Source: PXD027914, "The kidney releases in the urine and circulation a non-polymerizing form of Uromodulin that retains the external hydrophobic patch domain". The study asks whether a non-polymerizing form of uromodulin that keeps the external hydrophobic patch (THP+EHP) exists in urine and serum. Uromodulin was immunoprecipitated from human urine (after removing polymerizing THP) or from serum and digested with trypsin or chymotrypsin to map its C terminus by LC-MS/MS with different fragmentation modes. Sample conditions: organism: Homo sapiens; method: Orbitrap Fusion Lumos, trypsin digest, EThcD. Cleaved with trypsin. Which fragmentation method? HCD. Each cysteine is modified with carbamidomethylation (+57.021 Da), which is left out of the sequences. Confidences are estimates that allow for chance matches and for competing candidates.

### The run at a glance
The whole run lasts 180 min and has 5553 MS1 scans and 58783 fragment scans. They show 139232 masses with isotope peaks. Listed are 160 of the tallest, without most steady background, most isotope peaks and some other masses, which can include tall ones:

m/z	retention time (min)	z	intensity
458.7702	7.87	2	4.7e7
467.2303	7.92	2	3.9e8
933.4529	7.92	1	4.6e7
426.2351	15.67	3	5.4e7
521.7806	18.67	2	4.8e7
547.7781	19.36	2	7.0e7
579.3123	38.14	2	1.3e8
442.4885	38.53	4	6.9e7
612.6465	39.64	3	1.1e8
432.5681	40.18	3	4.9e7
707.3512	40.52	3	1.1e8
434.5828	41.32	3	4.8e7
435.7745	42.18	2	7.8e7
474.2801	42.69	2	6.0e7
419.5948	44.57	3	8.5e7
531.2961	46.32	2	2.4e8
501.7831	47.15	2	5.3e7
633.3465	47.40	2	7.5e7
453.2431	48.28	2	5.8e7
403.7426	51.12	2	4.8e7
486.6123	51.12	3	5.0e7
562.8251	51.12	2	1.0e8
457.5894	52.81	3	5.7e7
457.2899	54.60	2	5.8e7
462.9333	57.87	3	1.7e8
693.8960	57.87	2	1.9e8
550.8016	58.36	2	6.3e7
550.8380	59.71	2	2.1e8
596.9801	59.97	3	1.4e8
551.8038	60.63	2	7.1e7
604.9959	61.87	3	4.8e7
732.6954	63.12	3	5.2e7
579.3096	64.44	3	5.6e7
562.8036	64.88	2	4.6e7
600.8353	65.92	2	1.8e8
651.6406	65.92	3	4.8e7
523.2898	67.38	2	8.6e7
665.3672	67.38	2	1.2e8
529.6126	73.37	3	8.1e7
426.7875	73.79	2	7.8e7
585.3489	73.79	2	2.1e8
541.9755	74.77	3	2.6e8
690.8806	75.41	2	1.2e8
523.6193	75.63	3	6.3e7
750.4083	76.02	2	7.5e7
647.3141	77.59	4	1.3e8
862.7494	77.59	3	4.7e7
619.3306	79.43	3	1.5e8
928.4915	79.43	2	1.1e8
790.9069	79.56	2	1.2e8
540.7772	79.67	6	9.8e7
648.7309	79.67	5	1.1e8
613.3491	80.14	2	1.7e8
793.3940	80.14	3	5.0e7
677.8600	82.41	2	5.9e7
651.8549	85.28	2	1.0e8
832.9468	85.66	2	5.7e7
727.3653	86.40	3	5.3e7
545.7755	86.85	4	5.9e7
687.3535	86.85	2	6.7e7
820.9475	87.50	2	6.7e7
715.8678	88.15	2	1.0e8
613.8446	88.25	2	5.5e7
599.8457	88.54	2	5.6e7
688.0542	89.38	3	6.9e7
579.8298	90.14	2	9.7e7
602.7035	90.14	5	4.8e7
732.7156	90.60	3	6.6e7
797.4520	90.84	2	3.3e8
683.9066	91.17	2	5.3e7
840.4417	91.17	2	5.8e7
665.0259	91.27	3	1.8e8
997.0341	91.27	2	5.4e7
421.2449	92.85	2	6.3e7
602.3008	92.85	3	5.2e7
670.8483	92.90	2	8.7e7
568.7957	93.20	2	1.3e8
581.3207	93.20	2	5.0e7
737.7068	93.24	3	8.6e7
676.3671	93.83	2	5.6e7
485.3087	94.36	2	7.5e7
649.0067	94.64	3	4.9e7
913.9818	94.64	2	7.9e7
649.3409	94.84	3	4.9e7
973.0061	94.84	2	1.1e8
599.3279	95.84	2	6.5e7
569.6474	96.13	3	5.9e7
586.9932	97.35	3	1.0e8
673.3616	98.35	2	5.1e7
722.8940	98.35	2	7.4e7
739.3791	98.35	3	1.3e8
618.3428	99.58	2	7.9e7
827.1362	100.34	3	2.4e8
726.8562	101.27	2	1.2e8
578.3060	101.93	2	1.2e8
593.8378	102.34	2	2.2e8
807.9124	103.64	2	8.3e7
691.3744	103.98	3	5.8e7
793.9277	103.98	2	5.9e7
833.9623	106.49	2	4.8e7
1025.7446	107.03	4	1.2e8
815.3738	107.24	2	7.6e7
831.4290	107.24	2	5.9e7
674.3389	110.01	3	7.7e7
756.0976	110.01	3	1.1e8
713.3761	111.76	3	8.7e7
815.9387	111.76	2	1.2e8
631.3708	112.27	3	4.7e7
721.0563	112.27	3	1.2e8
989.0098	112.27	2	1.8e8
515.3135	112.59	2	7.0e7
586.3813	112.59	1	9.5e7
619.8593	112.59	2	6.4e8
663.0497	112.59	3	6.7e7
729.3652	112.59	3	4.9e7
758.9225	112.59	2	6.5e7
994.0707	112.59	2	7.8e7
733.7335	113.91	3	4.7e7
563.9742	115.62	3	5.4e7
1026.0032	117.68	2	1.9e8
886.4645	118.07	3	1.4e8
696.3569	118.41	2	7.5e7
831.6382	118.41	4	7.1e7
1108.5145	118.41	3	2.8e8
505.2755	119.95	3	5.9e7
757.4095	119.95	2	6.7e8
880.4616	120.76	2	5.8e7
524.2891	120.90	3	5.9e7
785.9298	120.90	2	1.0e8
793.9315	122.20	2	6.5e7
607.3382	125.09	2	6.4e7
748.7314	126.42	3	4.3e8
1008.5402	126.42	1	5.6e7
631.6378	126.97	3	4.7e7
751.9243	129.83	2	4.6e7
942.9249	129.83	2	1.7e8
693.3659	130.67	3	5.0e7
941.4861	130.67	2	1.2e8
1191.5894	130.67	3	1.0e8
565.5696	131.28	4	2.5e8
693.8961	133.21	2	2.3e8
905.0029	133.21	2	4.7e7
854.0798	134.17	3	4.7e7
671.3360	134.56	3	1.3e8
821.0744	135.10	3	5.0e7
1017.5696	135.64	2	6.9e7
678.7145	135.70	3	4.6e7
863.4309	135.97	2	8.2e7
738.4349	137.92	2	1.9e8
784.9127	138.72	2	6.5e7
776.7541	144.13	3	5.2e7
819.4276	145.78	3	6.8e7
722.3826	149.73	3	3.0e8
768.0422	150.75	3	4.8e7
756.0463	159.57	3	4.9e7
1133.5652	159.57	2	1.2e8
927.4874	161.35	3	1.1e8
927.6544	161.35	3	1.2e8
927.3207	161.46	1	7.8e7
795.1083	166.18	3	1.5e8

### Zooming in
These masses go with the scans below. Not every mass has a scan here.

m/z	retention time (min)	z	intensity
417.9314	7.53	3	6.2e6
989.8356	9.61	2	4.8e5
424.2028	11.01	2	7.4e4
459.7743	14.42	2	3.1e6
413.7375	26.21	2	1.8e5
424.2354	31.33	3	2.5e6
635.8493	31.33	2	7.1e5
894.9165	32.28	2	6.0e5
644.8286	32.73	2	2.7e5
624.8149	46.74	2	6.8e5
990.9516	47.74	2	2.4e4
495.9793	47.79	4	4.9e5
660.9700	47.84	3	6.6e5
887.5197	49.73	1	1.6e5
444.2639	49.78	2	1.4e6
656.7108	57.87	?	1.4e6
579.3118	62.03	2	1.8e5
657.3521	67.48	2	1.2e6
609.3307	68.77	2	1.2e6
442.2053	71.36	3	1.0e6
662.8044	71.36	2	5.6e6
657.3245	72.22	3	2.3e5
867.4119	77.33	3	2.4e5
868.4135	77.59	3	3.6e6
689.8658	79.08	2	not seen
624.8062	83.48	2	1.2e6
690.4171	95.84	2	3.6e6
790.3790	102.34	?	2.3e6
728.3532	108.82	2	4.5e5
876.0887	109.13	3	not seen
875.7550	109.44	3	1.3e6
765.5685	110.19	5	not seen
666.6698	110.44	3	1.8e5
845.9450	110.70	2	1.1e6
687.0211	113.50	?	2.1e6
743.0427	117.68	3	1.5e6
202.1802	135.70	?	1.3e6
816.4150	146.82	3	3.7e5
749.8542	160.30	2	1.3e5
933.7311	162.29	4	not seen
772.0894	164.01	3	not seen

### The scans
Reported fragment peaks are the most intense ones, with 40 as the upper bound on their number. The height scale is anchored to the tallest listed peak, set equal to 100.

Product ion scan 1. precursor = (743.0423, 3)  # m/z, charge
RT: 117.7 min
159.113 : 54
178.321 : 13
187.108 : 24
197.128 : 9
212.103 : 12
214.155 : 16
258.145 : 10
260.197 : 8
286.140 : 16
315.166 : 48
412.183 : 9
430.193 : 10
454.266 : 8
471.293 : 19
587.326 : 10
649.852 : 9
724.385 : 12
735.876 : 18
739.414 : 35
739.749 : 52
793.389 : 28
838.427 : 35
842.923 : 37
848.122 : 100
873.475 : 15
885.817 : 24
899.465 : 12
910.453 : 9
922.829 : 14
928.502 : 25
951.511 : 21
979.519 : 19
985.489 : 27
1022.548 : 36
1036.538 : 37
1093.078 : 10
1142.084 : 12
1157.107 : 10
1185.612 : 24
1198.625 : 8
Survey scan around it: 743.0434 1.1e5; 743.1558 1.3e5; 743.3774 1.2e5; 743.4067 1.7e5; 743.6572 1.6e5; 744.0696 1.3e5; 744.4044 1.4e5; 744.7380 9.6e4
Labelled peaks: 587.326 is y5; 724.385 is y6; 838.427 is y7; 951.511 is y8; 1022.548 is y9; 1185.612 is y10; 649.852 is y11++; 735.876 is y13++; 793.389 is y14++; 842.923 is y15++; 899.465 is y16++; 985.489 is y18++; 258.145 is b3; 315.166 is b4; 430.193 is b5; 412.183 is b5-H2O; 286.140 is internal-IGD
Matches:
1. SGIGDIVDGDLYAINHNGQLR: firm

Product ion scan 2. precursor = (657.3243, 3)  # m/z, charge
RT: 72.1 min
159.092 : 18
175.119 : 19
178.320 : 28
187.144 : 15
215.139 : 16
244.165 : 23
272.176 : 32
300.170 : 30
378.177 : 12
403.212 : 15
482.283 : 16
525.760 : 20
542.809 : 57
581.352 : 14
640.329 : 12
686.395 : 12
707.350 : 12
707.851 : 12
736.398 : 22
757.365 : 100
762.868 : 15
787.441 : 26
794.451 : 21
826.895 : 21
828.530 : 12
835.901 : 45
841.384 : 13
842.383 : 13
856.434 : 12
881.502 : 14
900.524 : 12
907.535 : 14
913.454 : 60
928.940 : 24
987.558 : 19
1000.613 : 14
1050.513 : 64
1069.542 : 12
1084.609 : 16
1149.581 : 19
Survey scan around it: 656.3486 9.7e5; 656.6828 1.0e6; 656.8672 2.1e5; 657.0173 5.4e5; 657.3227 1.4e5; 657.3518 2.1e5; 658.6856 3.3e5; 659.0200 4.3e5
Labelled peaks: 175.119 is y1; 403.212 is y3; 757.365 is y6; 856.434 is y7; 913.454 is y8; 1050.513 is y9; 525.760 is y9++; 1149.581 is y10; 707.350 is y12++; 835.901 is y14++; 928.940 is y15++; 300.170 is b2; 762.868 is y13-NH3++; 826.895 is y14-H2O++; 272.176 is a2; 159.092 is immonium W; 707.851 is y12++ isotope
Matches:
1. IWEQTYVHGVPQEPMR: firm

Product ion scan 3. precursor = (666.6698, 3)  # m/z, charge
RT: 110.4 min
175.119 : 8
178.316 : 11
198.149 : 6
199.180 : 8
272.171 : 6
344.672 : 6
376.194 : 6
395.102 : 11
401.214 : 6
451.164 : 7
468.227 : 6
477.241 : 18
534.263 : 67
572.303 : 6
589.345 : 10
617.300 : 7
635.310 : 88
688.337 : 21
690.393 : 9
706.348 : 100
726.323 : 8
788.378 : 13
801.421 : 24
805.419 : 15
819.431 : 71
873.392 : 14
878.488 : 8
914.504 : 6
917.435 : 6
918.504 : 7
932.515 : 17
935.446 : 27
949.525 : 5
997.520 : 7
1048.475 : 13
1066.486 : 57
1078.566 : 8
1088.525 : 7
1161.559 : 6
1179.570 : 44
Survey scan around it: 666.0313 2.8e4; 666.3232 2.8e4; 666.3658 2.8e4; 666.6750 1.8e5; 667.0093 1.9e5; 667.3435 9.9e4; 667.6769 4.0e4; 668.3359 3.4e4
Labelled peaks: 175.119 is y1; 376.194 is y3; 477.241 is y4; 534.263 is y5; 635.310 is y6; 706.348 is y7; 819.431 is y8; 932.515 is y9; 572.303 is b5; 788.378 is b7; 935.446 is b8; 468.227 is b8++; 1066.486 is b9; 1179.570 is b10; 617.300 is y6-H2O; 688.337 is y7-H2O; 344.672 is y7-H2O++; 801.421 is y8-H2O; 401.214 is y8-H2O++; 914.504 is y9-H2O; 917.435 is b8-H2O; 1048.475 is b9-H2O; 1161.559 is b10-H2O
Matches:
1. DKQSITDFMIIATGTSNR: firm

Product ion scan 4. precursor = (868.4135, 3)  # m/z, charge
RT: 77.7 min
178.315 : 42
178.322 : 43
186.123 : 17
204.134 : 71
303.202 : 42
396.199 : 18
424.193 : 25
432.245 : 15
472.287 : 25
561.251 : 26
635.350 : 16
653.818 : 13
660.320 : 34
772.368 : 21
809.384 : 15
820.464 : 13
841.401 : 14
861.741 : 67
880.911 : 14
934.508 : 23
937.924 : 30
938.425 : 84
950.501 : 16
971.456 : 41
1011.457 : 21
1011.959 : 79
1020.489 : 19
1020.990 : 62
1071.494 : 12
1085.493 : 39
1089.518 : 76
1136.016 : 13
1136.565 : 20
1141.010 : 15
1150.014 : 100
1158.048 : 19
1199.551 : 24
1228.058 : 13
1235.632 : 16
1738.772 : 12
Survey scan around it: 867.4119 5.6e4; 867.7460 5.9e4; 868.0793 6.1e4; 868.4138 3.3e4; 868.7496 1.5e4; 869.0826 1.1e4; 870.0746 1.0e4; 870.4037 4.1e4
Labelled peaks: 204.134 is y2; 303.202 is y3; 432.245 is y4; 841.401 is y7; 1020.489 is y18++; 424.193 is b4; 561.251 is b5; 660.320 is b6; 937.924 is b17++; 1011.457 is b18++; 186.123 is y2-H2O; 938.425 is y8-H2O; 971.456 is b9-H2O; 1141.010 is b20-NH3++; 396.199 is a4; 861.741 is precursor-NH3+++; 1011.959 is b18++ isotope; 1020.990 is y18++ isotope
Matches:
1. GTQHHVTMPARDALEDDFFEVGK at M+3: tentative
2. GTQHHVTMPARDALDEDFFEVGK at M+3: tentative
The fragments do not clearly separate these candidates.

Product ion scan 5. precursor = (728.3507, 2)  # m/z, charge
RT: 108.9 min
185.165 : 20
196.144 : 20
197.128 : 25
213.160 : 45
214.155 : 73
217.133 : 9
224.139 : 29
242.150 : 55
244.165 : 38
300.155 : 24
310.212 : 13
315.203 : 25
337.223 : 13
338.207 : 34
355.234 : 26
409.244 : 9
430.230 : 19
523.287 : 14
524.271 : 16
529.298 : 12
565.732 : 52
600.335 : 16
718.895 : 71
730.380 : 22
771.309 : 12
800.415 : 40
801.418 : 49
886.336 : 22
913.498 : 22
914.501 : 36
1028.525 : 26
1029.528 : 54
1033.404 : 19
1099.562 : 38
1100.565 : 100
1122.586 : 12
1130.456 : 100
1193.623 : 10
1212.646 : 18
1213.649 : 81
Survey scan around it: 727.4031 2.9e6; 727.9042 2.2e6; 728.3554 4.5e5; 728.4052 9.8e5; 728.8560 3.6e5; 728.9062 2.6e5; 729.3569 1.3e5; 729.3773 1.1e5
Labelled peaks: 771.309 is y6; 886.336 is y7; 1033.404 is y8; 1130.456 is y9; 565.732 is y9++; 213.160 is b2; 185.165 is a2
Matches:
1. VLIPFDCDSFSR: good

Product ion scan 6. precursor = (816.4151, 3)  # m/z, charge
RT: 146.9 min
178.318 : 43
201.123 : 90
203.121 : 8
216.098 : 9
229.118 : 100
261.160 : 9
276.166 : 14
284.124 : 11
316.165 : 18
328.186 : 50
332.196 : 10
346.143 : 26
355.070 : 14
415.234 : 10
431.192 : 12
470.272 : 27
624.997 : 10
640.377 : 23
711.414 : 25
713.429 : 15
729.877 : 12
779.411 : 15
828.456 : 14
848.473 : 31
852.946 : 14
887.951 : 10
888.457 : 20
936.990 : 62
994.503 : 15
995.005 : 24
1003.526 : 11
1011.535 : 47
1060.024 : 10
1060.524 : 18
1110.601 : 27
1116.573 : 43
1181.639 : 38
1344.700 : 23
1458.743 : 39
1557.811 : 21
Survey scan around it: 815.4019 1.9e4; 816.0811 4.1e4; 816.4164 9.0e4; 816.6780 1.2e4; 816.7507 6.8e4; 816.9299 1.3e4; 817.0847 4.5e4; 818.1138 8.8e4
Labelled peaks: 470.272 is y4; 640.377 is y6; 711.414 is y7; 848.473 is y8; 1011.535 is y9; 1110.601 is y10; 1181.639 is y11; 1344.700 is y12; 1458.743 is y13; 729.877 is y13++; 1557.811 is y14; 779.411 is y14++; 852.946 is y15++; 888.457 is y16++; 936.990 is y17++; 994.503 is y18++; 1060.024 is y19++; 229.118 is b2; 328.186 is b3; 201.123 is a2; 284.124 is internal-DPA; 316.165 is internal-PAF; 346.143 is internal-VMD; 415.234 is internal-PAFV; 431.192 is internal-DPAF; 995.005 is y18++ isotope; 1060.524 is y19++ isotope
Matches:
1. DIVMDPAFVNYAVYHAGLPTPR at M+1: good

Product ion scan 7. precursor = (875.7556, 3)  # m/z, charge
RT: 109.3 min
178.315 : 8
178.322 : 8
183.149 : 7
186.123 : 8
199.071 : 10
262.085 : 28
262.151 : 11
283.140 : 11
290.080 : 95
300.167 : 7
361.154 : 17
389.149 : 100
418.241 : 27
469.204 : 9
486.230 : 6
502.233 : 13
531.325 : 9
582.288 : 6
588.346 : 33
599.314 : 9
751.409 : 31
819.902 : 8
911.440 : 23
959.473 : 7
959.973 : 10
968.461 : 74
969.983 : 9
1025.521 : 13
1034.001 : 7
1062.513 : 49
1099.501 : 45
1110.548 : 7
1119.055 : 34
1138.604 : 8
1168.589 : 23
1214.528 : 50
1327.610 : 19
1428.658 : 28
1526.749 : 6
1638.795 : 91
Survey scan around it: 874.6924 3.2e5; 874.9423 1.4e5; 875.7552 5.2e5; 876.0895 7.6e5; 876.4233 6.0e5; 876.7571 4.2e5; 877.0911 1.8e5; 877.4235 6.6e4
Labelled peaks: 262.151 is y2; 418.241 is y4; 531.325 is y5; 588.346 is y6; 751.409 is y7; 911.440 is y8; 968.461 is y9; 1099.501 is y10; 1214.528 is y11; 1327.610 is y12; 1428.658 is y13; 1638.795 is y15; 819.902 is y15++; 1034.001 is y19++; 1062.513 is y20++; 1119.055 is y21++; 1168.589 is y22++; 290.080 is b2; 389.149 is b3; 502.233 is b4; 1526.749 is b14; 1110.548 is y21-NH3++; 262.085 is a2; 361.154 is a3; 186.123 is internal-GK; 300.167 is internal-NGK
Matches:
1. CEVLGENGKPITLDMGCYGIGVSR: firm

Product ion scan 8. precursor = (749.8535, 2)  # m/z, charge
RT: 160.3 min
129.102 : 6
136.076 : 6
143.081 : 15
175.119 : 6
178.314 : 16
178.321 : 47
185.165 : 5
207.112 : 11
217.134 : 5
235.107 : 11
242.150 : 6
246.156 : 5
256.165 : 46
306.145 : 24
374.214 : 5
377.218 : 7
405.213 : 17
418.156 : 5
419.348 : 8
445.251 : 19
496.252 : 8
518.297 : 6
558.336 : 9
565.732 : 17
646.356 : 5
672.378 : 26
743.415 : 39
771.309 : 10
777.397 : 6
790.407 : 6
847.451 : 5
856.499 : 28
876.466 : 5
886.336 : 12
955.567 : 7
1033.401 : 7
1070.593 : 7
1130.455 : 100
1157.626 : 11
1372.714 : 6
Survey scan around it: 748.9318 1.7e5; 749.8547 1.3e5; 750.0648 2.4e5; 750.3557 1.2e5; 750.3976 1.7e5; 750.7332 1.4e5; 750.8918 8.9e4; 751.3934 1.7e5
Relative to scan 5, this peptide measures about 43.01 Da heavier. The peaks in common include scan 5's y6, y7, y8, y9 and y9++. Moved by the same mass: that scan's b2 to 256.165.
Labelled peaks: 175.119 is y1; 496.252 is y4; 771.309 is y6; 886.336 is y7; 1033.401 is y8; 1130.455 is y9; 565.732 is y9++; 143.081 is b1; 256.165 is b2
Matches:
1. (carb)-VLIPFDCDSFSR: good

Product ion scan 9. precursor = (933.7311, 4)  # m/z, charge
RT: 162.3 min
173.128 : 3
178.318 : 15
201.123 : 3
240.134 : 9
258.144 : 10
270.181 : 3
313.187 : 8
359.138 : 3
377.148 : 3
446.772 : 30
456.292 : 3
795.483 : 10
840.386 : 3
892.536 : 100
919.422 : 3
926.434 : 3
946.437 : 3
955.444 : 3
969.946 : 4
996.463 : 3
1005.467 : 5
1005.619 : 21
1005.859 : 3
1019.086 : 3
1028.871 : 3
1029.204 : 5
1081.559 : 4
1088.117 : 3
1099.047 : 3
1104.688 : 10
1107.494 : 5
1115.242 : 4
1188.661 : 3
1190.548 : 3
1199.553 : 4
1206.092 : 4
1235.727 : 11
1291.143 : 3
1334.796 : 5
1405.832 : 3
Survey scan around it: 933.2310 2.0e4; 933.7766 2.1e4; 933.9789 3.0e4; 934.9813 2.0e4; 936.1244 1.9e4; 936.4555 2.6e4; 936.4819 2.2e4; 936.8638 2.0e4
Labelled peaks: 456.292 is y4; 795.483 is y7; 892.536 is y8; 446.772 is y8++; 1005.619 is y9; 1104.688 is y10; 1235.727 is y11; 1334.796 is y12; 1405.832 is y13; 1019.086 is y18++; 1028.871 is y27+++; 1081.559 is y29+++; 1115.242 is y30+++; 201.123 is b2; 258.144 is b3; 1107.494 is b20++; 1199.553 is b22++; 240.134 is b3-H2O; 1190.548 is b22-H2O++; 173.128 is a2; 377.148 is internal-SGMT; 1029.204 is y27+++ isotope
Matches:
1. LSGMTGTADTEAFEFHQIYNLAVMVIPPNKPLAR: good

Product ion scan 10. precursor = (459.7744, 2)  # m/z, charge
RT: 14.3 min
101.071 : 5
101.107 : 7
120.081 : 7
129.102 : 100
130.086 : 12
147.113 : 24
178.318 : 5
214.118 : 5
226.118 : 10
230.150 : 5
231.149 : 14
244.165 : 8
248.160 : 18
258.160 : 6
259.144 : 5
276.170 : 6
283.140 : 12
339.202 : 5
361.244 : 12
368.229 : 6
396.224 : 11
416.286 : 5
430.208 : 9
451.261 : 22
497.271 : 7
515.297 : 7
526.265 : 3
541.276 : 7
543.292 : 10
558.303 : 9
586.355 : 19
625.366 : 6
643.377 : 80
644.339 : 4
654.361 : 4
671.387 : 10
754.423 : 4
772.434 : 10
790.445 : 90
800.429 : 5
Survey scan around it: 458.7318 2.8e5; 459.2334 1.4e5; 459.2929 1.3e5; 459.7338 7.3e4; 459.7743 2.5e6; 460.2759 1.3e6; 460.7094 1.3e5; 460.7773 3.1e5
Labelled peaks: 147.113 is y1; 248.160 is y2; 361.244 is y3; 586.355 is y5; 643.377 is y6; 790.445 is y7; 276.170 is b2; 558.303 is b5; 671.387 is b6; 772.434 is b7; 129.102 is y1-H2O; 130.086 is y1-NH3; 230.150 is y2-H2O; 625.366 is y6-H2O; 258.160 is b2-H2O; 259.144 is b2-NH3; 541.276 is b5-NH3; 654.361 is b6-NH3; 754.423 is b7-H2O; 101.107 is a1; 451.261 is precursor-NH3++; 226.118 is internal-PQ; 283.140 is internal-GPQ; 339.202 is internal-PQL; 396.224 is internal-GPQL; 430.208 is internal-FGPQ; 101.071 is immonium Q; 120.081 is immonium F
Matches:
1. KFGPQLTK: firm

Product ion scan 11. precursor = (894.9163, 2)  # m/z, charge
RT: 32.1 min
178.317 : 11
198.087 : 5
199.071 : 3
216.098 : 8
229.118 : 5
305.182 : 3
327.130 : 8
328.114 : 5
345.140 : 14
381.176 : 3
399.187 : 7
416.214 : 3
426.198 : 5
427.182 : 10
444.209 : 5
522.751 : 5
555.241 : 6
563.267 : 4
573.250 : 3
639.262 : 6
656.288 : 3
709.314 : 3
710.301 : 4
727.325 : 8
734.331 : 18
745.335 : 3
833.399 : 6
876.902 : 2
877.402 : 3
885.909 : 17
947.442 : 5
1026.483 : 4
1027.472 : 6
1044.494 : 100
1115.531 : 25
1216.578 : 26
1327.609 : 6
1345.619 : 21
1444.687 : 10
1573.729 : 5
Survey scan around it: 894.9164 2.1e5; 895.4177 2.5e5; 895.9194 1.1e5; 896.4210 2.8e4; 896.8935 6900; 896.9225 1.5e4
Labelled peaks: 305.182 is y3; 563.267 is y5; 734.331 is y7; 833.399 is y8; 947.442 is y9; 1044.494 is y10; 522.751 is y10++; 1115.531 is y11; 1216.578 is y12; 1345.619 is y13; 1444.687 is y14; 1573.729 is y15; 216.098 is b2; 345.140 is b3; 444.209 is b4; 573.250 is b5; 745.335 is b7; 416.214 is y4-H2O; 1026.483 is y10-H2O; 1027.472 is y10-NH3; 1327.609 is y13-H2O; 198.087 is b2-H2O; 199.071 is b2-NH3; 327.130 is b3-H2O; 328.114 is b3-NH3; 426.198 is b4-H2O; 427.182 is b4-NH3; 555.241 is b5-H2O; 656.288 is b6-H2O; 727.325 is b7-H2O; 885.909 is precursor-H2O++; 229.118 is internal-EV; 399.187 is internal-ETAP
Matches:
1. QSEVETAPNVGNEESAK: firm

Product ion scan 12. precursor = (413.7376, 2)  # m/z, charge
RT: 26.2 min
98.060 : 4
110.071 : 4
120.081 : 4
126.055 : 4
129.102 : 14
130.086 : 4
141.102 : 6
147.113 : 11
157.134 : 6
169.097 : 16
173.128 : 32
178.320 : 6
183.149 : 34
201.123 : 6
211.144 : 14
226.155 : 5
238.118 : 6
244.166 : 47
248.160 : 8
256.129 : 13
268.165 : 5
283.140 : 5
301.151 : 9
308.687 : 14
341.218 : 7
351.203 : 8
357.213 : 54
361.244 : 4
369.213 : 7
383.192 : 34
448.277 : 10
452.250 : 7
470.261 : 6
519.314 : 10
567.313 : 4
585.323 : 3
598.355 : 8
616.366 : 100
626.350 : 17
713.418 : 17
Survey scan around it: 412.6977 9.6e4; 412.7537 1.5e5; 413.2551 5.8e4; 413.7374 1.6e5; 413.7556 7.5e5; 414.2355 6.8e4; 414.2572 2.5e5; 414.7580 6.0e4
Labelled peaks: 147.113 is y1; 244.166 is y2; 626.350 is y6; 201.123 is b2; 369.213 is b4; 129.102 is y1-H2O; 130.086 is y1-NH3; 226.155 is y2-H2O; 351.203 is b4-H2O; 173.128 is a2; 341.218 is a4; 268.165 is internal-PAV; 383.192 is internal-PAVD
Matches:
1. SLPAVDPK: firm

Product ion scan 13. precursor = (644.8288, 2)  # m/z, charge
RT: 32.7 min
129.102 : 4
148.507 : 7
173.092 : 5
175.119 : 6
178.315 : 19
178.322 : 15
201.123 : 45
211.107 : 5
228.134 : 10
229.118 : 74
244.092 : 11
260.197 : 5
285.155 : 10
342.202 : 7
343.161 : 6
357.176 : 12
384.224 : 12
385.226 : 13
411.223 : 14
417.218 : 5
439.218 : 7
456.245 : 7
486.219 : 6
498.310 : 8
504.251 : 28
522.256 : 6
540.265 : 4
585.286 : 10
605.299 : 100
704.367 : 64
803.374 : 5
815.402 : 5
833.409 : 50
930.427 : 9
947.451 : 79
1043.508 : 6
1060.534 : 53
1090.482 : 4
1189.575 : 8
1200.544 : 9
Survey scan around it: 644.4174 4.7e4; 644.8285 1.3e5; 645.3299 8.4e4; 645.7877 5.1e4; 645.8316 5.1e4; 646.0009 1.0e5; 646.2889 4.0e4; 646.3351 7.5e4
Labelled peaks: 175.119 is y1; 417.218 is y3; 504.251 is y4; 605.299 is y5; 704.367 is y6; 833.409 is y7; 947.451 is y8; 1060.534 is y9; 1189.575 is y10; 229.118 is b2; 342.202 is b3; 456.245 is b4; 585.286 is b5; 815.402 is y7-H2O; 930.427 is y8-NH3; 1043.508 is y9-NH3; 522.256 is y9-NH3++; 211.107 is b2-H2O; 439.218 is b4-NH3; 201.123 is a2; 228.134 is internal-LN; 244.092 is internal-NE; 343.161 is internal-NEV; 357.176 is internal-ELN; 486.219 is internal-ELNE
Matches:
1. VELNEVTSNQR: firm

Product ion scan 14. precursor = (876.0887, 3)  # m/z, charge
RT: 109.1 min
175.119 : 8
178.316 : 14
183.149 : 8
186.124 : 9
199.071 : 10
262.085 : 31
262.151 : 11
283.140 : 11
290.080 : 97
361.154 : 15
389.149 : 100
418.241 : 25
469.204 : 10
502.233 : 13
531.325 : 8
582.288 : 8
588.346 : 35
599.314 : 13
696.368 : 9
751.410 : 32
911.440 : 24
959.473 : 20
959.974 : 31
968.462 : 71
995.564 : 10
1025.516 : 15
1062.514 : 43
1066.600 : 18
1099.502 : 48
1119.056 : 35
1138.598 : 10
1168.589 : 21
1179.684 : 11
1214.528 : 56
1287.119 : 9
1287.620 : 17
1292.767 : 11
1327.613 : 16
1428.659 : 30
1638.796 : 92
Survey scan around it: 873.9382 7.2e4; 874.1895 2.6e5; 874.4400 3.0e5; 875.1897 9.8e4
Labelled peaks: 175.119 is y1; 262.151 is y2; 418.241 is y4; 531.325 is y5; 588.346 is y6; 751.410 is y7; 911.440 is y8; 968.462 is y9; 1099.502 is y10; 1214.528 is y11; 1327.613 is y12; 1428.659 is y13; 1638.796 is y15; 1062.514 is y20++; 1119.056 is y21++; 1168.589 is y22++; 290.080 is b2; 389.149 is b3; 502.233 is b4; 262.085 is a2; 361.154 is a3; 186.124 is internal-GK
Matches:
1. CEVLGENGKPITLDMGCYGIGVSR at M+1: firm

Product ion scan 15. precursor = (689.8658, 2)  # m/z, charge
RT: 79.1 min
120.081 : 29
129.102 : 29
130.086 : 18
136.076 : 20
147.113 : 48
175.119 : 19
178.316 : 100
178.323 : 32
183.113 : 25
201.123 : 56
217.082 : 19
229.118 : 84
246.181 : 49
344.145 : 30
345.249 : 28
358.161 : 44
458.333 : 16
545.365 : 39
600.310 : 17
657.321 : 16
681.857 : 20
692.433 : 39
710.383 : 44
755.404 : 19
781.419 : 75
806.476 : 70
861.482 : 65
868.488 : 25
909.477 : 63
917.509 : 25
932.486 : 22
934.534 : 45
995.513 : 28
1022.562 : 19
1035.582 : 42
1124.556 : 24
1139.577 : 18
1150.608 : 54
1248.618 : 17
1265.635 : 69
Labelled peaks: 147.113 is y1; 246.181 is y2; 345.249 is y3; 458.333 is y4; 545.365 is y5; 692.433 is y6; 806.476 is y7; 934.534 is y8; 1035.582 is y9; 1150.608 is y10; 1265.635 is y11; 229.118 is b2; 344.145 is b3; 129.102 is y1-H2O; 130.086 is y1-NH3; 917.509 is y8-NH3; 1248.618 is y11-NH3; 201.123 is a2; 217.082 is internal-DT; 120.081 is immonium F
Matches:
1. IDDTQNFSLVVK: firm

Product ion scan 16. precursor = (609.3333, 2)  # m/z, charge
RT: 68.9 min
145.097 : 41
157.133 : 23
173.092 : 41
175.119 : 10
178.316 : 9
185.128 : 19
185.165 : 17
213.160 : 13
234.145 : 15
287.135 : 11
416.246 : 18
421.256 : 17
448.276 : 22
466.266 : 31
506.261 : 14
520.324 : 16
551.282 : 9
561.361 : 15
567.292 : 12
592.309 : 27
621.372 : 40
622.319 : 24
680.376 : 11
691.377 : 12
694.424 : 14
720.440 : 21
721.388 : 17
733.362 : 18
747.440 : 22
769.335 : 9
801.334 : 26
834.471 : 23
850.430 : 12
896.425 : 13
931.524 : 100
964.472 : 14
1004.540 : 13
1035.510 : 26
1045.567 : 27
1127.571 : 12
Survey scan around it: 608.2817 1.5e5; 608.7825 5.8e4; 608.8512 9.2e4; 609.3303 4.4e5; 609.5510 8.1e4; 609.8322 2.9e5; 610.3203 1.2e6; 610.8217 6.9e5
Labelled peaks: 234.145 is y2; 448.276 is y4; 561.361 is y5; 747.440 is y6; 834.471 is y7; 931.524 is y8; 466.266 is y8++; 1045.567 is y9; 173.092 is b2; 287.135 is b3; 145.097 is a2
Matches:
1. TANPSWLTISK: fair
2. TANPSWLTLSK: speculative
Mass alone cannot separate the I and L versions.
Further peaks fit a co-eluting peptide: M(ox)CATGHRPICQDTGIVTVFVR [z=4] - 175.119 is y1; 421.256 is y3; 520.324 is y4; 621.372 is y5; 720.440 is y6

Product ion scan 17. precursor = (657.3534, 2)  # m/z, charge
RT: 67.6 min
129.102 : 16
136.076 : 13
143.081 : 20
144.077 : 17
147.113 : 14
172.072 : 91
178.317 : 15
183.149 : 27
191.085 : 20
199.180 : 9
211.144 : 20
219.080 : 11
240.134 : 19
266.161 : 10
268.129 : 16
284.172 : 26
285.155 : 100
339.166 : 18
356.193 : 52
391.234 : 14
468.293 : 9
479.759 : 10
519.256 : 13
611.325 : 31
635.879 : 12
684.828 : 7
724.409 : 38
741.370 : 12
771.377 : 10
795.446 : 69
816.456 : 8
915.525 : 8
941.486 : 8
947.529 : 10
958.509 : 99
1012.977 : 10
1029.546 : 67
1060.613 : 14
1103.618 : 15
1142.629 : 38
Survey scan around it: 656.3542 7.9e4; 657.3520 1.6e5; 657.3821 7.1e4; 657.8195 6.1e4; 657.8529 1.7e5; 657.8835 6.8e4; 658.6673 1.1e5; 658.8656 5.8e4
Labelled peaks: 147.113 is y1; 284.172 is y2; 611.325 is y5; 724.409 is y6; 795.446 is y7; 958.509 is y8; 479.759 is y8++; 1029.546 is y9; 1142.629 is y10; 172.072 is b1; 285.155 is b2; 356.193 is b3; 519.256 is b4; 129.102 is y1-H2O; 266.161 is y2-H2O; 941.486 is y8-NH3; 268.129 is b2-NH3; 339.166 is b3-NH3; 144.077 is a1; 136.076 is immonium Y
Matches:
1. (carb)-QLAYAINNVHK: good

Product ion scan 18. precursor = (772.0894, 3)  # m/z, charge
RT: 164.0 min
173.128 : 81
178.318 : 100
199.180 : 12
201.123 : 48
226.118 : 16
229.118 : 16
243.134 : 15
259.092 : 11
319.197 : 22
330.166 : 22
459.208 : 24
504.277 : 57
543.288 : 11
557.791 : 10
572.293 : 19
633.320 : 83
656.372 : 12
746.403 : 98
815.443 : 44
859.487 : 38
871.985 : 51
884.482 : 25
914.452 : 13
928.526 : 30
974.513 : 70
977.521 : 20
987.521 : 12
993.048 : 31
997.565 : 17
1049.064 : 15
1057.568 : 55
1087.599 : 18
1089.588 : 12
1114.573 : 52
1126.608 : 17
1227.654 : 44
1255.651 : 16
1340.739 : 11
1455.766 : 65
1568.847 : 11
Labelled peaks: 319.197 is y3; 504.277 is y5; 633.320 is y6; 746.403 is y7; 859.487 is y8; 974.513 is y9; 1087.599 is y10; 815.443 is y15++; 871.985 is y16++; 928.526 is y17++; 993.048 is y18++; 1057.568 is y19++; 201.123 is b2; 330.166 is b3; 459.208 is b4; 572.293 is b5; 1114.573 is b10; 557.791 is b10++; 1227.654 is b11; 1340.739 is b12; 1455.766 is b13; 1568.847 is b14; 1049.064 is b19++; 173.128 is a2; 229.118 is internal-DL; 243.134 is internal-LE; 259.092 is internal-EE
Matches:
1. SLEELIGRTDLLDILEGQTAK: firm

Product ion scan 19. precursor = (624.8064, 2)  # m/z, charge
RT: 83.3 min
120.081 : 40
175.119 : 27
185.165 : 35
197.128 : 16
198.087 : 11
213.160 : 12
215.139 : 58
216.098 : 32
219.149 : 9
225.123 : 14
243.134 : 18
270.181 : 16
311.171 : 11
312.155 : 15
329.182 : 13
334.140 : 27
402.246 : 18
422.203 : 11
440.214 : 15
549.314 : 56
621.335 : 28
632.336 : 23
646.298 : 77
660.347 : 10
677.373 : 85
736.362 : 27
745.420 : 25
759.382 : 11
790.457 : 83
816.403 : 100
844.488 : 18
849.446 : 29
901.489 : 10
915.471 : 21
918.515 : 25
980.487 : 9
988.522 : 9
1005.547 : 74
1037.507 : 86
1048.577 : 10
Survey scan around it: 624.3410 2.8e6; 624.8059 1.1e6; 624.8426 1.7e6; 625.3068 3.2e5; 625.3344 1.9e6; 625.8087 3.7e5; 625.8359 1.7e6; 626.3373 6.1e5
Labelled peaks: 175.119 is y1; 646.298 is y5; 759.382 is y6; 816.403 is y7; 915.471 is y8; 334.140 is b3; 270.181 is internal-VGL; 120.081 is immonium F
Matches:
1. ADFVGLPCVDR: firm
Further peaks fit a co-eluting peptide: ELSQLQFNIR [z=2] - 243.134 is b2; 402.246 is y3; 549.314 is y4; 677.373 is y5; 790.457 is y6; 918.515 is y7; 1005.547 is y8

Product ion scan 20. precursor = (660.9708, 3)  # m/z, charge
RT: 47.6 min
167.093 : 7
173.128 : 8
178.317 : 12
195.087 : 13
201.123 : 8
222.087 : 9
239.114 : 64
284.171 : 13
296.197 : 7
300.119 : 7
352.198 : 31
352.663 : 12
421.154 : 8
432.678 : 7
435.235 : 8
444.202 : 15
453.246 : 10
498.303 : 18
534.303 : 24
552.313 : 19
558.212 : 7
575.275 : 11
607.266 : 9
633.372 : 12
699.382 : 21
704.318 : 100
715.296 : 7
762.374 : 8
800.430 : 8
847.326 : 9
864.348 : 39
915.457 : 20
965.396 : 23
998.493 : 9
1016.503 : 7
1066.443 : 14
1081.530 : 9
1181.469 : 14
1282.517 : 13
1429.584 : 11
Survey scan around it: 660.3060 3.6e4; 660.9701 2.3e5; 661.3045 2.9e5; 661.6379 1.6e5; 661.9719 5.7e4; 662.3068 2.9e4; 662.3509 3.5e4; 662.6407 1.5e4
Labelled peaks: 284.171 is y2; 444.202 is y3; 607.266 is y4; 704.318 is y5; 352.663 is y5++; 864.348 is y6; 432.678 is y6++; 965.396 is y7; 1066.443 is y8; 1181.469 is y9; 1282.517 is y10; 1429.584 is y11; 715.296 is y11++; 239.114 is b2; 352.198 is b3; 453.246 is b4; 552.313 is b5; 699.382 is b6; 800.430 is b7; 915.457 is b8; 1016.503 is b9; 847.326 is y6-NH3; 435.235 is b4-H2O; 534.303 is b5-H2O; 998.493 is b9-H2O; 173.128 is internal-TV-CO; 201.123 is internal-TV; 421.154 is internal-CPY; 558.212 is internal-PYCH
Matches:
1. THITVFTDTTCPYCHK: firm

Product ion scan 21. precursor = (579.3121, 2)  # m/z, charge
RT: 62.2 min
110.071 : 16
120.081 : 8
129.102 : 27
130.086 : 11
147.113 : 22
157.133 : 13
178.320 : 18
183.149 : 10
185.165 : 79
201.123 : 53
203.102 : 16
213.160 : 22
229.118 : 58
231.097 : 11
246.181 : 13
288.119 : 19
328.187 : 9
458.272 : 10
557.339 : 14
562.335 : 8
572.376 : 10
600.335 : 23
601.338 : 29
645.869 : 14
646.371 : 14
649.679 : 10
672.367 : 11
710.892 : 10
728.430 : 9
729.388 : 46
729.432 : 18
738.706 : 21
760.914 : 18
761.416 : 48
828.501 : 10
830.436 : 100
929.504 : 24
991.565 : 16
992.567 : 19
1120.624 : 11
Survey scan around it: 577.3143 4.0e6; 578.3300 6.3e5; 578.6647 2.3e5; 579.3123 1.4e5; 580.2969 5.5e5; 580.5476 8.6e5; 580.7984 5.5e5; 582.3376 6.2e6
Labelled peaks: 203.102 is y2; 458.272 is y4; 557.339 is y5; 672.367 is y6; 729.388 is y7; 830.436 is y8; 929.504 is y9; 229.118 is b2; 328.187 is b3; 201.123 is a2
Matches:
1. DLVTGDVVRPS: firm

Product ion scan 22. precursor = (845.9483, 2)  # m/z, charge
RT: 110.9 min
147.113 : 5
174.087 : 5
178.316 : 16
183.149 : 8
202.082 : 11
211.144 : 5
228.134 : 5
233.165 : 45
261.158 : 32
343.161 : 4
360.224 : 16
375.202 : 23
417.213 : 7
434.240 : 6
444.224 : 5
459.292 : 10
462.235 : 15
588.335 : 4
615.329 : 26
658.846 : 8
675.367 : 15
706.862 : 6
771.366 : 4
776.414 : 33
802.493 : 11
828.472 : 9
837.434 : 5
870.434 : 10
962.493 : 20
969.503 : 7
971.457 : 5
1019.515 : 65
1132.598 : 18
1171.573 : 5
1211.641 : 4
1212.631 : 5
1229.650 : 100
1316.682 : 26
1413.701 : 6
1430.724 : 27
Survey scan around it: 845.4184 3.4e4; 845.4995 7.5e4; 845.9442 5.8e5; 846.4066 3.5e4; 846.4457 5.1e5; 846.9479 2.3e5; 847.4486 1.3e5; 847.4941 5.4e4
Labelled peaks: 147.113 is y1; 360.224 is y3; 459.292 is y4; 588.335 is y5; 675.367 is y6; 776.414 is y7; 962.493 is y8; 1019.515 is y9; 1132.598 is y10; 1229.650 is y11; 615.329 is y11++; 1316.682 is y12; 658.846 is y12++; 261.158 is b2; 375.202 is b3; 462.235 is b4; 1430.724 is b13; 1211.641 is y11-H2O; 1212.631 is y11-NH3; 706.862 is y13-H2O++; 444.224 is b4-H2O; 1413.701 is b13-NH3; 233.165 is a2; 434.240 is a4; 837.434 is precursor-NH3++; 174.087 is internal-NS-CO; 183.149 is internal-PI-CO; 202.082 is internal-NS; 211.144 is internal-PI; 228.134 is internal-LN
Matches:
1. FLNSPIGWTSEVVNK: firm

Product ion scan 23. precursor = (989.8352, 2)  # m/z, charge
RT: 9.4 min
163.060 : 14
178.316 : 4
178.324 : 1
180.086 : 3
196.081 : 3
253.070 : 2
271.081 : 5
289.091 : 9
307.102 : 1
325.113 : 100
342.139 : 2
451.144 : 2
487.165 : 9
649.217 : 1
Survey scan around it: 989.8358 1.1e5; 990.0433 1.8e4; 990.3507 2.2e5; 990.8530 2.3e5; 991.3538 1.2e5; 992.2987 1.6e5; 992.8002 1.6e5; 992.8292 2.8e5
Labelled peaks: -
Matches: no confident match

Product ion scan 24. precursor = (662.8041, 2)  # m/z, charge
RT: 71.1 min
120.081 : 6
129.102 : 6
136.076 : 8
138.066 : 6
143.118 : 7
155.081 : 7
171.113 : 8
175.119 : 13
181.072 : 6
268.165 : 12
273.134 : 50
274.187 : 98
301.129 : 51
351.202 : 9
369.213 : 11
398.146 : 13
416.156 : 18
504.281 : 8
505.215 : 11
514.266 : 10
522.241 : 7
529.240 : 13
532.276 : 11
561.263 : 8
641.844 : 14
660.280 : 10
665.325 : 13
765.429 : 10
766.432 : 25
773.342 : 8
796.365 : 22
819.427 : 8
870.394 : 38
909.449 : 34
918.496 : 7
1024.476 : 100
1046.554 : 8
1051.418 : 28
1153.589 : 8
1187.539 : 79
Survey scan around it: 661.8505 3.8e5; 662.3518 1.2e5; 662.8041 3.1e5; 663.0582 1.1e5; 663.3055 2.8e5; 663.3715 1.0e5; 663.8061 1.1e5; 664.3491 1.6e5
Labelled peaks: 175.119 is y1; 274.187 is y2; 665.325 is y5; 796.365 is y6; 909.449 is y7; 1024.476 is y8; 1187.539 is y9; 301.129 is b2; 416.156 is b3; 529.240 is b4; 660.280 is b5; 1051.418 is b8; 398.146 is b3-H2O; 273.134 is a2; 120.081 is immonium F; 136.076 is immonium Y
Matches:
1. HYDLMFEDVR: firm

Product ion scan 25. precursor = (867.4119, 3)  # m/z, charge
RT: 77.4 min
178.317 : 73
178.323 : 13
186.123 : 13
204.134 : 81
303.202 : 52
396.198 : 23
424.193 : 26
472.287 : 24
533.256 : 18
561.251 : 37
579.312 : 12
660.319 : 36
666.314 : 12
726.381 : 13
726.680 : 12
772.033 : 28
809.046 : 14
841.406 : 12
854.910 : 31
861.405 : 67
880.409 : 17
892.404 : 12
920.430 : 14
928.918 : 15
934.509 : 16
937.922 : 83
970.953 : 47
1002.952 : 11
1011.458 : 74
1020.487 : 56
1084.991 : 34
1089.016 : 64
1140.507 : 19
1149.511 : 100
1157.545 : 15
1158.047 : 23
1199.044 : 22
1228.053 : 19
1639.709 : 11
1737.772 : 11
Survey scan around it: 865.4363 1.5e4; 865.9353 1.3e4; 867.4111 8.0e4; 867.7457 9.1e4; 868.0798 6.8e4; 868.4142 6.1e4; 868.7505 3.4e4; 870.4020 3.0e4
Labelled peaks: 204.134 is y2; 303.202 is y3; 579.312 is y5; 726.381 is y6; 841.406 is y7; 854.910 is y15++; 920.430 is y16++; 970.953 is y17++; 1020.487 is y18++; 1089.016 is y19++; 1157.545 is y20++; 772.033 is y20+++; 424.193 is b4; 561.251 is b5; 660.319 is b6; 892.404 is b8; 666.314 is b12++; 880.409 is b16++; 937.922 is b17++; 1011.458 is b18++; 1084.991 is b19++; 1149.511 is b20++; 1199.044 is b21++; 186.123 is y2-H2O; 928.918 is b17-H2O++; 1002.952 is b18-NH3++; 1140.507 is b20-H2O++; 396.198 is a4; 533.256 is a5; 861.405 is precursor-H2O+++; 1158.047 is y20++ isotope
Matches:
1. GTQHHVTMPARDALDEDFFEVGK: tentative
2. GTQHHVTMPARDALEDDFFEVGK: tentative
The fragments do not clearly separate these candidates.

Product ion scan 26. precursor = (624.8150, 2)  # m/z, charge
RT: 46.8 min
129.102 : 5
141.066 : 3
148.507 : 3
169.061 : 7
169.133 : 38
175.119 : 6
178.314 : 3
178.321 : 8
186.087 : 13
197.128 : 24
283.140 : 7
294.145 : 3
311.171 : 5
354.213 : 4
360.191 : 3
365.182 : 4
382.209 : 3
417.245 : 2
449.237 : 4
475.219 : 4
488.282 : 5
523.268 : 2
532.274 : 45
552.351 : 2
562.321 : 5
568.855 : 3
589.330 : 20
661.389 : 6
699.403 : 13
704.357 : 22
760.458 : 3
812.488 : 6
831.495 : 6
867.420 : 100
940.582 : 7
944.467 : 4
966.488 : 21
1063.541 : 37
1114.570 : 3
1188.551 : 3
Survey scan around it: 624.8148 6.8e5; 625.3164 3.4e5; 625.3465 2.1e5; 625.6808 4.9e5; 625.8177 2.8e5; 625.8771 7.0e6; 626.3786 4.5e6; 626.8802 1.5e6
Labelled peaks: 175.119 is y1; 417.245 is y3; 488.282 is y4; 589.330 is y5; 704.357 is y6; 867.420 is y7; 966.488 is y8; 1063.541 is y9; 532.274 is y9++; 186.087 is b2; 283.140 is b3; 382.209 is b4; 523.268 is y9-H2O++; 169.061 is b2-NH3; 365.182 is b4-NH3; 354.213 is a4; 169.133 is internal-PV-CO; 197.128 is internal-PV; 311.171 is internal-NPV; 360.191 is internal-PVY; 475.219 is internal-PVYD
Matches:
1. ANPVYDTAIER: firm

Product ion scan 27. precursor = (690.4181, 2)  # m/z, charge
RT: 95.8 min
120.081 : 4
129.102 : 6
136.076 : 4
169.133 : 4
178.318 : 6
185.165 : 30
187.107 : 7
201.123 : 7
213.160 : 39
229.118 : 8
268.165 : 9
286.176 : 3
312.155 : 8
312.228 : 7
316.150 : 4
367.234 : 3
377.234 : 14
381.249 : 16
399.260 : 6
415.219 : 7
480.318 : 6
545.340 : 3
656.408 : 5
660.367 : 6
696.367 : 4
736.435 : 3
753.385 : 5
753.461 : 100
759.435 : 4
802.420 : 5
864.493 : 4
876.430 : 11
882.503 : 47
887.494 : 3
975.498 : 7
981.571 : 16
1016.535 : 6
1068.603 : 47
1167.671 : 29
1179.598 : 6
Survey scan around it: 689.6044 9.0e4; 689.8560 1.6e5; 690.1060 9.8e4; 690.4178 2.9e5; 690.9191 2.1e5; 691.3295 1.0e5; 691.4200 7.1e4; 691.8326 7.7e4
Labelled peaks: 656.408 is y6; 753.461 is y7; 377.234 is y7++; 882.503 is y8; 981.571 is y9; 1068.603 is y10; 1167.671 is y11; 213.160 is b2; 312.228 is b3; 399.260 is b4; 736.435 is y7-NH3; 864.493 is y8-H2O; 381.249 is b4-H2O; 480.318 is b5-H2O; 185.165 is a2; 187.107 is internal-VS; 201.123 is internal-SI; 229.118 is internal-VE; 268.165 is internal-VSV-H2O; 286.176 is internal-VSV; 316.150 is internal-SVE; 415.219 is internal-VSVE
Matches:
1. VLVSVEPPIASIR: tentative
2. VIVSVEPPIASIR: tentative
Mass alone cannot separate the I and L versions.

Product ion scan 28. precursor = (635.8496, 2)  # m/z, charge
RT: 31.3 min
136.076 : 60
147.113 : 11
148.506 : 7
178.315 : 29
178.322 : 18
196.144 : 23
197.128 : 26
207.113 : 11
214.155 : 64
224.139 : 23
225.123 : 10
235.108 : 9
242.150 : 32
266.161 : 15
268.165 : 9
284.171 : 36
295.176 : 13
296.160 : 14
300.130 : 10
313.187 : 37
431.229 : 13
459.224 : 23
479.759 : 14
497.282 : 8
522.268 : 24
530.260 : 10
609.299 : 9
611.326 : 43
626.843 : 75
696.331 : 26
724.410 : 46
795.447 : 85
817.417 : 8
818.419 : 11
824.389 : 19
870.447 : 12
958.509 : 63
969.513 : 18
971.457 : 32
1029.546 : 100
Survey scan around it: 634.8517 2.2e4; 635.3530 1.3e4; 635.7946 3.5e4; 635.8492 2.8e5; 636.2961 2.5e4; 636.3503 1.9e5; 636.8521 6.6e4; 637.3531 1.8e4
Relative to scan 17, the neutral mass is about 43.01 Da lighter. The peaks in common include that scan's y1, y2, y5, y6, y7, y8, y8++ and y9. Shifted by that mass: that scan's b2 to 242.150, b3 to 313.187.
Labelled peaks: 147.113 is y1; 284.171 is y2; 497.282 is y4; 611.326 is y5; 724.410 is y6; 795.447 is y7; 958.509 is y8; 479.759 is y8++; 1029.546 is y9; 242.150 is b2; 313.187 is b3; 266.161 is y2-H2O; 224.139 is b2-H2O; 225.123 is b2-NH3; 295.176 is b3-H2O; 296.160 is b3-NH3; 459.224 is b4-NH3; 530.260 is b5-NH3; 870.447 is b8-H2O; 969.513 is b9-H2O; 214.155 is a2; 626.843 is precursor-H2O++; 207.113 is internal-AY-CO; 235.108 is internal-AY; 136.076 is immonium Y
Matches:
1. QLAYAINNVHK: firm
Further peaks fit a co-eluting peptide: NGQFQSGTFER [z=2] - 300.130 is b3; 609.299 is y5; 696.331 is y6; 824.389 is y7; 971.457 is y8

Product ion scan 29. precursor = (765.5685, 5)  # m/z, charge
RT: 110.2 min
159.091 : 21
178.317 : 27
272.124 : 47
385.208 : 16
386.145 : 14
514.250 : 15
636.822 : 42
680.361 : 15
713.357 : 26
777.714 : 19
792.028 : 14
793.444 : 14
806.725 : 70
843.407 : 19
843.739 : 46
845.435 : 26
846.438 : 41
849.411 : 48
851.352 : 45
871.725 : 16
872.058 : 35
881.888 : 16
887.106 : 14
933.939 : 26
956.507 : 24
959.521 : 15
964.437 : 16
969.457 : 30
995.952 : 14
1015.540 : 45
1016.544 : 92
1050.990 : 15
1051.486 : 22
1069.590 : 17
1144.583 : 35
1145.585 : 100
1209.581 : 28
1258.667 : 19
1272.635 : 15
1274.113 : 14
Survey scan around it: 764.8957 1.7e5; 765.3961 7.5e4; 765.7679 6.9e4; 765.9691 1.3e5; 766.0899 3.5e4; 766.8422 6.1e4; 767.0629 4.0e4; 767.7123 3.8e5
Labelled peaks: 777.714 is y19+++; 1209.581 is y20++; 806.725 is y20+++; 849.411 is y21+++; 887.106 is y22+++; 851.352 is b8; 964.437 is b9; 159.091 is immonium W
Matches:
1. SDKAGNYDLSNLQSANYYRPSWTETWRPGFTAK: tentative
Further peaks fit a co-eluting peptide: GDVIEGLDAAAALEGK [z=2] - 272.124 is b3; 385.208 is b4; 514.250 is b5; 845.435 is y9; 1015.540 is y11; 1144.583 is y12

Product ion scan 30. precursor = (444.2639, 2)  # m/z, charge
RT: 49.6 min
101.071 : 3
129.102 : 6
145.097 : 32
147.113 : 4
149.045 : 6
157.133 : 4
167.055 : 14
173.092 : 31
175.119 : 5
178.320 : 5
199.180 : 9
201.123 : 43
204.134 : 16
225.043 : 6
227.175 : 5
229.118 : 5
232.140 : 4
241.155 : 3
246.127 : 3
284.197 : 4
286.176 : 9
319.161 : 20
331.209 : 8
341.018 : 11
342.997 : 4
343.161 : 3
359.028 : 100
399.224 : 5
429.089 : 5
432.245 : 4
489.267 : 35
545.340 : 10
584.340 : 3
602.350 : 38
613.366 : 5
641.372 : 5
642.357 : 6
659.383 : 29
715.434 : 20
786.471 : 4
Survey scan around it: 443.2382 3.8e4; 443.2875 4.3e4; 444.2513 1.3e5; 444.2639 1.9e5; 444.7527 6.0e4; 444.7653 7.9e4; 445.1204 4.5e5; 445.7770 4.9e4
Labelled peaks: 147.113 is y1; 204.134 is y2; 319.161 is y3; 432.245 is y4; 489.267 is y5; 602.350 is y6; 715.434 is y7; 786.471 is y8; 173.092 is b2; 286.176 is b3; 129.102 is y1-H2O; 584.340 is y6-H2O; 145.097 is a2; 199.180 is internal-IL-CO; 201.123 is internal-ID-CO; 227.175 is internal-IL; 229.118 is internal-ID; 284.197 is internal-ILG; 343.161 is internal-GIDG; 399.224 is internal-LGID
Matches:
1. TAILGIDGK: firm

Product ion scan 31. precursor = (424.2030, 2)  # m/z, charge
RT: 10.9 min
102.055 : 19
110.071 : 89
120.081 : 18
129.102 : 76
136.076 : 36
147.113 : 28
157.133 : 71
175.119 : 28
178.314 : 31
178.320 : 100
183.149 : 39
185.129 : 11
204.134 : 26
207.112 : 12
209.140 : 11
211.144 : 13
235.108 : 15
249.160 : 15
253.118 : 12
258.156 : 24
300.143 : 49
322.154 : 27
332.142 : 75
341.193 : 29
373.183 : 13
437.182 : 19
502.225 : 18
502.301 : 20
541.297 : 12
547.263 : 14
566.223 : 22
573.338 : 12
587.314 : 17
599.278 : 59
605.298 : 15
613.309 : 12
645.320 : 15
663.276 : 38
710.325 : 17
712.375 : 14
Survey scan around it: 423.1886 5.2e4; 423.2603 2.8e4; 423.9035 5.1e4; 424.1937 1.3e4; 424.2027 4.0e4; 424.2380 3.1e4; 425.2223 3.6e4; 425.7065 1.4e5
Labelled peaks: 175.119 is y1; 322.154 is y2; 437.182 is y3; 566.223 is y4; 663.276 is y5; 332.142 is y5++; 185.129 is b2; 258.156 is y2-CH4SO; 373.183 is y3-CH4SO; 502.225 is y4-CH4SO; 599.278 is y5-CH4SO; 300.143 is y5-CH4SO++; 157.133 is a2; 102.055 is immonium E
Matches:
1. ALPEDM(ox)R: good

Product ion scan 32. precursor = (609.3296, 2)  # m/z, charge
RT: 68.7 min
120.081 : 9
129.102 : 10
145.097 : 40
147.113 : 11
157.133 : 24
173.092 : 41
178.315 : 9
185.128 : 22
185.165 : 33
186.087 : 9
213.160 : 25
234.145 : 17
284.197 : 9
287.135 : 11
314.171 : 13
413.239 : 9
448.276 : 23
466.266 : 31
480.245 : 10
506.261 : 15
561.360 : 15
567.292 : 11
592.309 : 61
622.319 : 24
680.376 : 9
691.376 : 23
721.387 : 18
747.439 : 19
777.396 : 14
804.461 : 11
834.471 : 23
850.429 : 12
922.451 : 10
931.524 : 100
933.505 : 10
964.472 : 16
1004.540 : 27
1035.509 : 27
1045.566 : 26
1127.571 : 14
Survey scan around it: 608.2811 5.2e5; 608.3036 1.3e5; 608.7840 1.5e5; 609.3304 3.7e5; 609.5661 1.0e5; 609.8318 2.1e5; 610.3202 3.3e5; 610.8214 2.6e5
Labelled peaks: 147.113 is y1; 234.145 is y2; 448.276 is y4; 561.360 is y5; 747.439 is y6; 834.471 is y7; 931.524 is y8; 466.266 is y8++; 1045.566 is y9; 173.092 is b2; 287.135 is b3; 129.102 is y1-H2O; 145.097 is a2; 186.087 is internal-AN
Matches:
1. TANPSWLTISK: fair
2. TANPSWLTLSK: speculative
Mass alone cannot separate the I and L versions.

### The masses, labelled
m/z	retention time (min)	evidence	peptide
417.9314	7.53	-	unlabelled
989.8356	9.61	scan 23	unlabelled
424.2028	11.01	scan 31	ALPEDM(ox)R
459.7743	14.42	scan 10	KFGPQLTK
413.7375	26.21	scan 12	SLPAVDPK
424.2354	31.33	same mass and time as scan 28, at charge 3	QLAYAINNVHK
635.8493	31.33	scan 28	QLAYAINNVHK
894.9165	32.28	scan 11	QSEVETAPNVGNEESAK
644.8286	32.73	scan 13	VELNEVTSNQR
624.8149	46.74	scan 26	ANPVYDTAIER
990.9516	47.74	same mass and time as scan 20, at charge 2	THITVFTDTTCPYCHK
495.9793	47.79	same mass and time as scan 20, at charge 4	THITVFTDTTCPYCHK
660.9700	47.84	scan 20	THITVFTDTTCPYCHK
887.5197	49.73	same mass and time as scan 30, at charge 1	TAILGIDGK
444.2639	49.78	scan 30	TAILGIDGK
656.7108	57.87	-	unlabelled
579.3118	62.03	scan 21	DLVTGDVVRPS
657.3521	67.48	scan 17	(carb)-QLAYAINNVHK
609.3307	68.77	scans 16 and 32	TANPSWLTISK (I or L uncertain)
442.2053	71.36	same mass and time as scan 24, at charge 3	HYDLMFEDVR
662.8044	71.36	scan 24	HYDLMFEDVR
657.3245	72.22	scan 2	IWEQTYVHGVPQEPMR
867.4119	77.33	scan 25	GTQHHVTMPARDALDEDFFEVGK (only a guess)
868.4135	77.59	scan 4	GTQHHVTMPARDALEDDFFEVGK at M+3 (only a guess)
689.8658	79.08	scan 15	IDDTQNFSLVVK
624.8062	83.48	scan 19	ADFVGLPCVDR
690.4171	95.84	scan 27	VLVSVEPPIASIR (I or L uncertain)
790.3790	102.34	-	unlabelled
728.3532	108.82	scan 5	VLIPFDCDSFSR
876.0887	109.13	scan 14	CEVLGENGKPITLDMGCYGIGVSR at M+1
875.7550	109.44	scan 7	CEVLGENGKPITLDMGCYGIGVSR
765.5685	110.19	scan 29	SDKAGNYDLSNLQSANYYRPSWTETWRPGFTAK (uncertain)
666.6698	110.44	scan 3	DKQSITDFMIIATGTSNR
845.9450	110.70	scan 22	FLNSPIGWTSEVVNK
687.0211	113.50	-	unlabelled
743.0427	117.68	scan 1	SGIGDIVDGDLYAINHNGQLR
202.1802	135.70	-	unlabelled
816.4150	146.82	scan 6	DIVMDPAFVNYAVYHAGLPTPR at M+1
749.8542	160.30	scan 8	(carb)-VLIPFDCDSFSR
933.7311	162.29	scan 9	LSGMTGTADTEAFEFHQIYNLAVMVIPPNKPLAR
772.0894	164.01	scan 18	SLEELIGRTDLLDILEGQTAK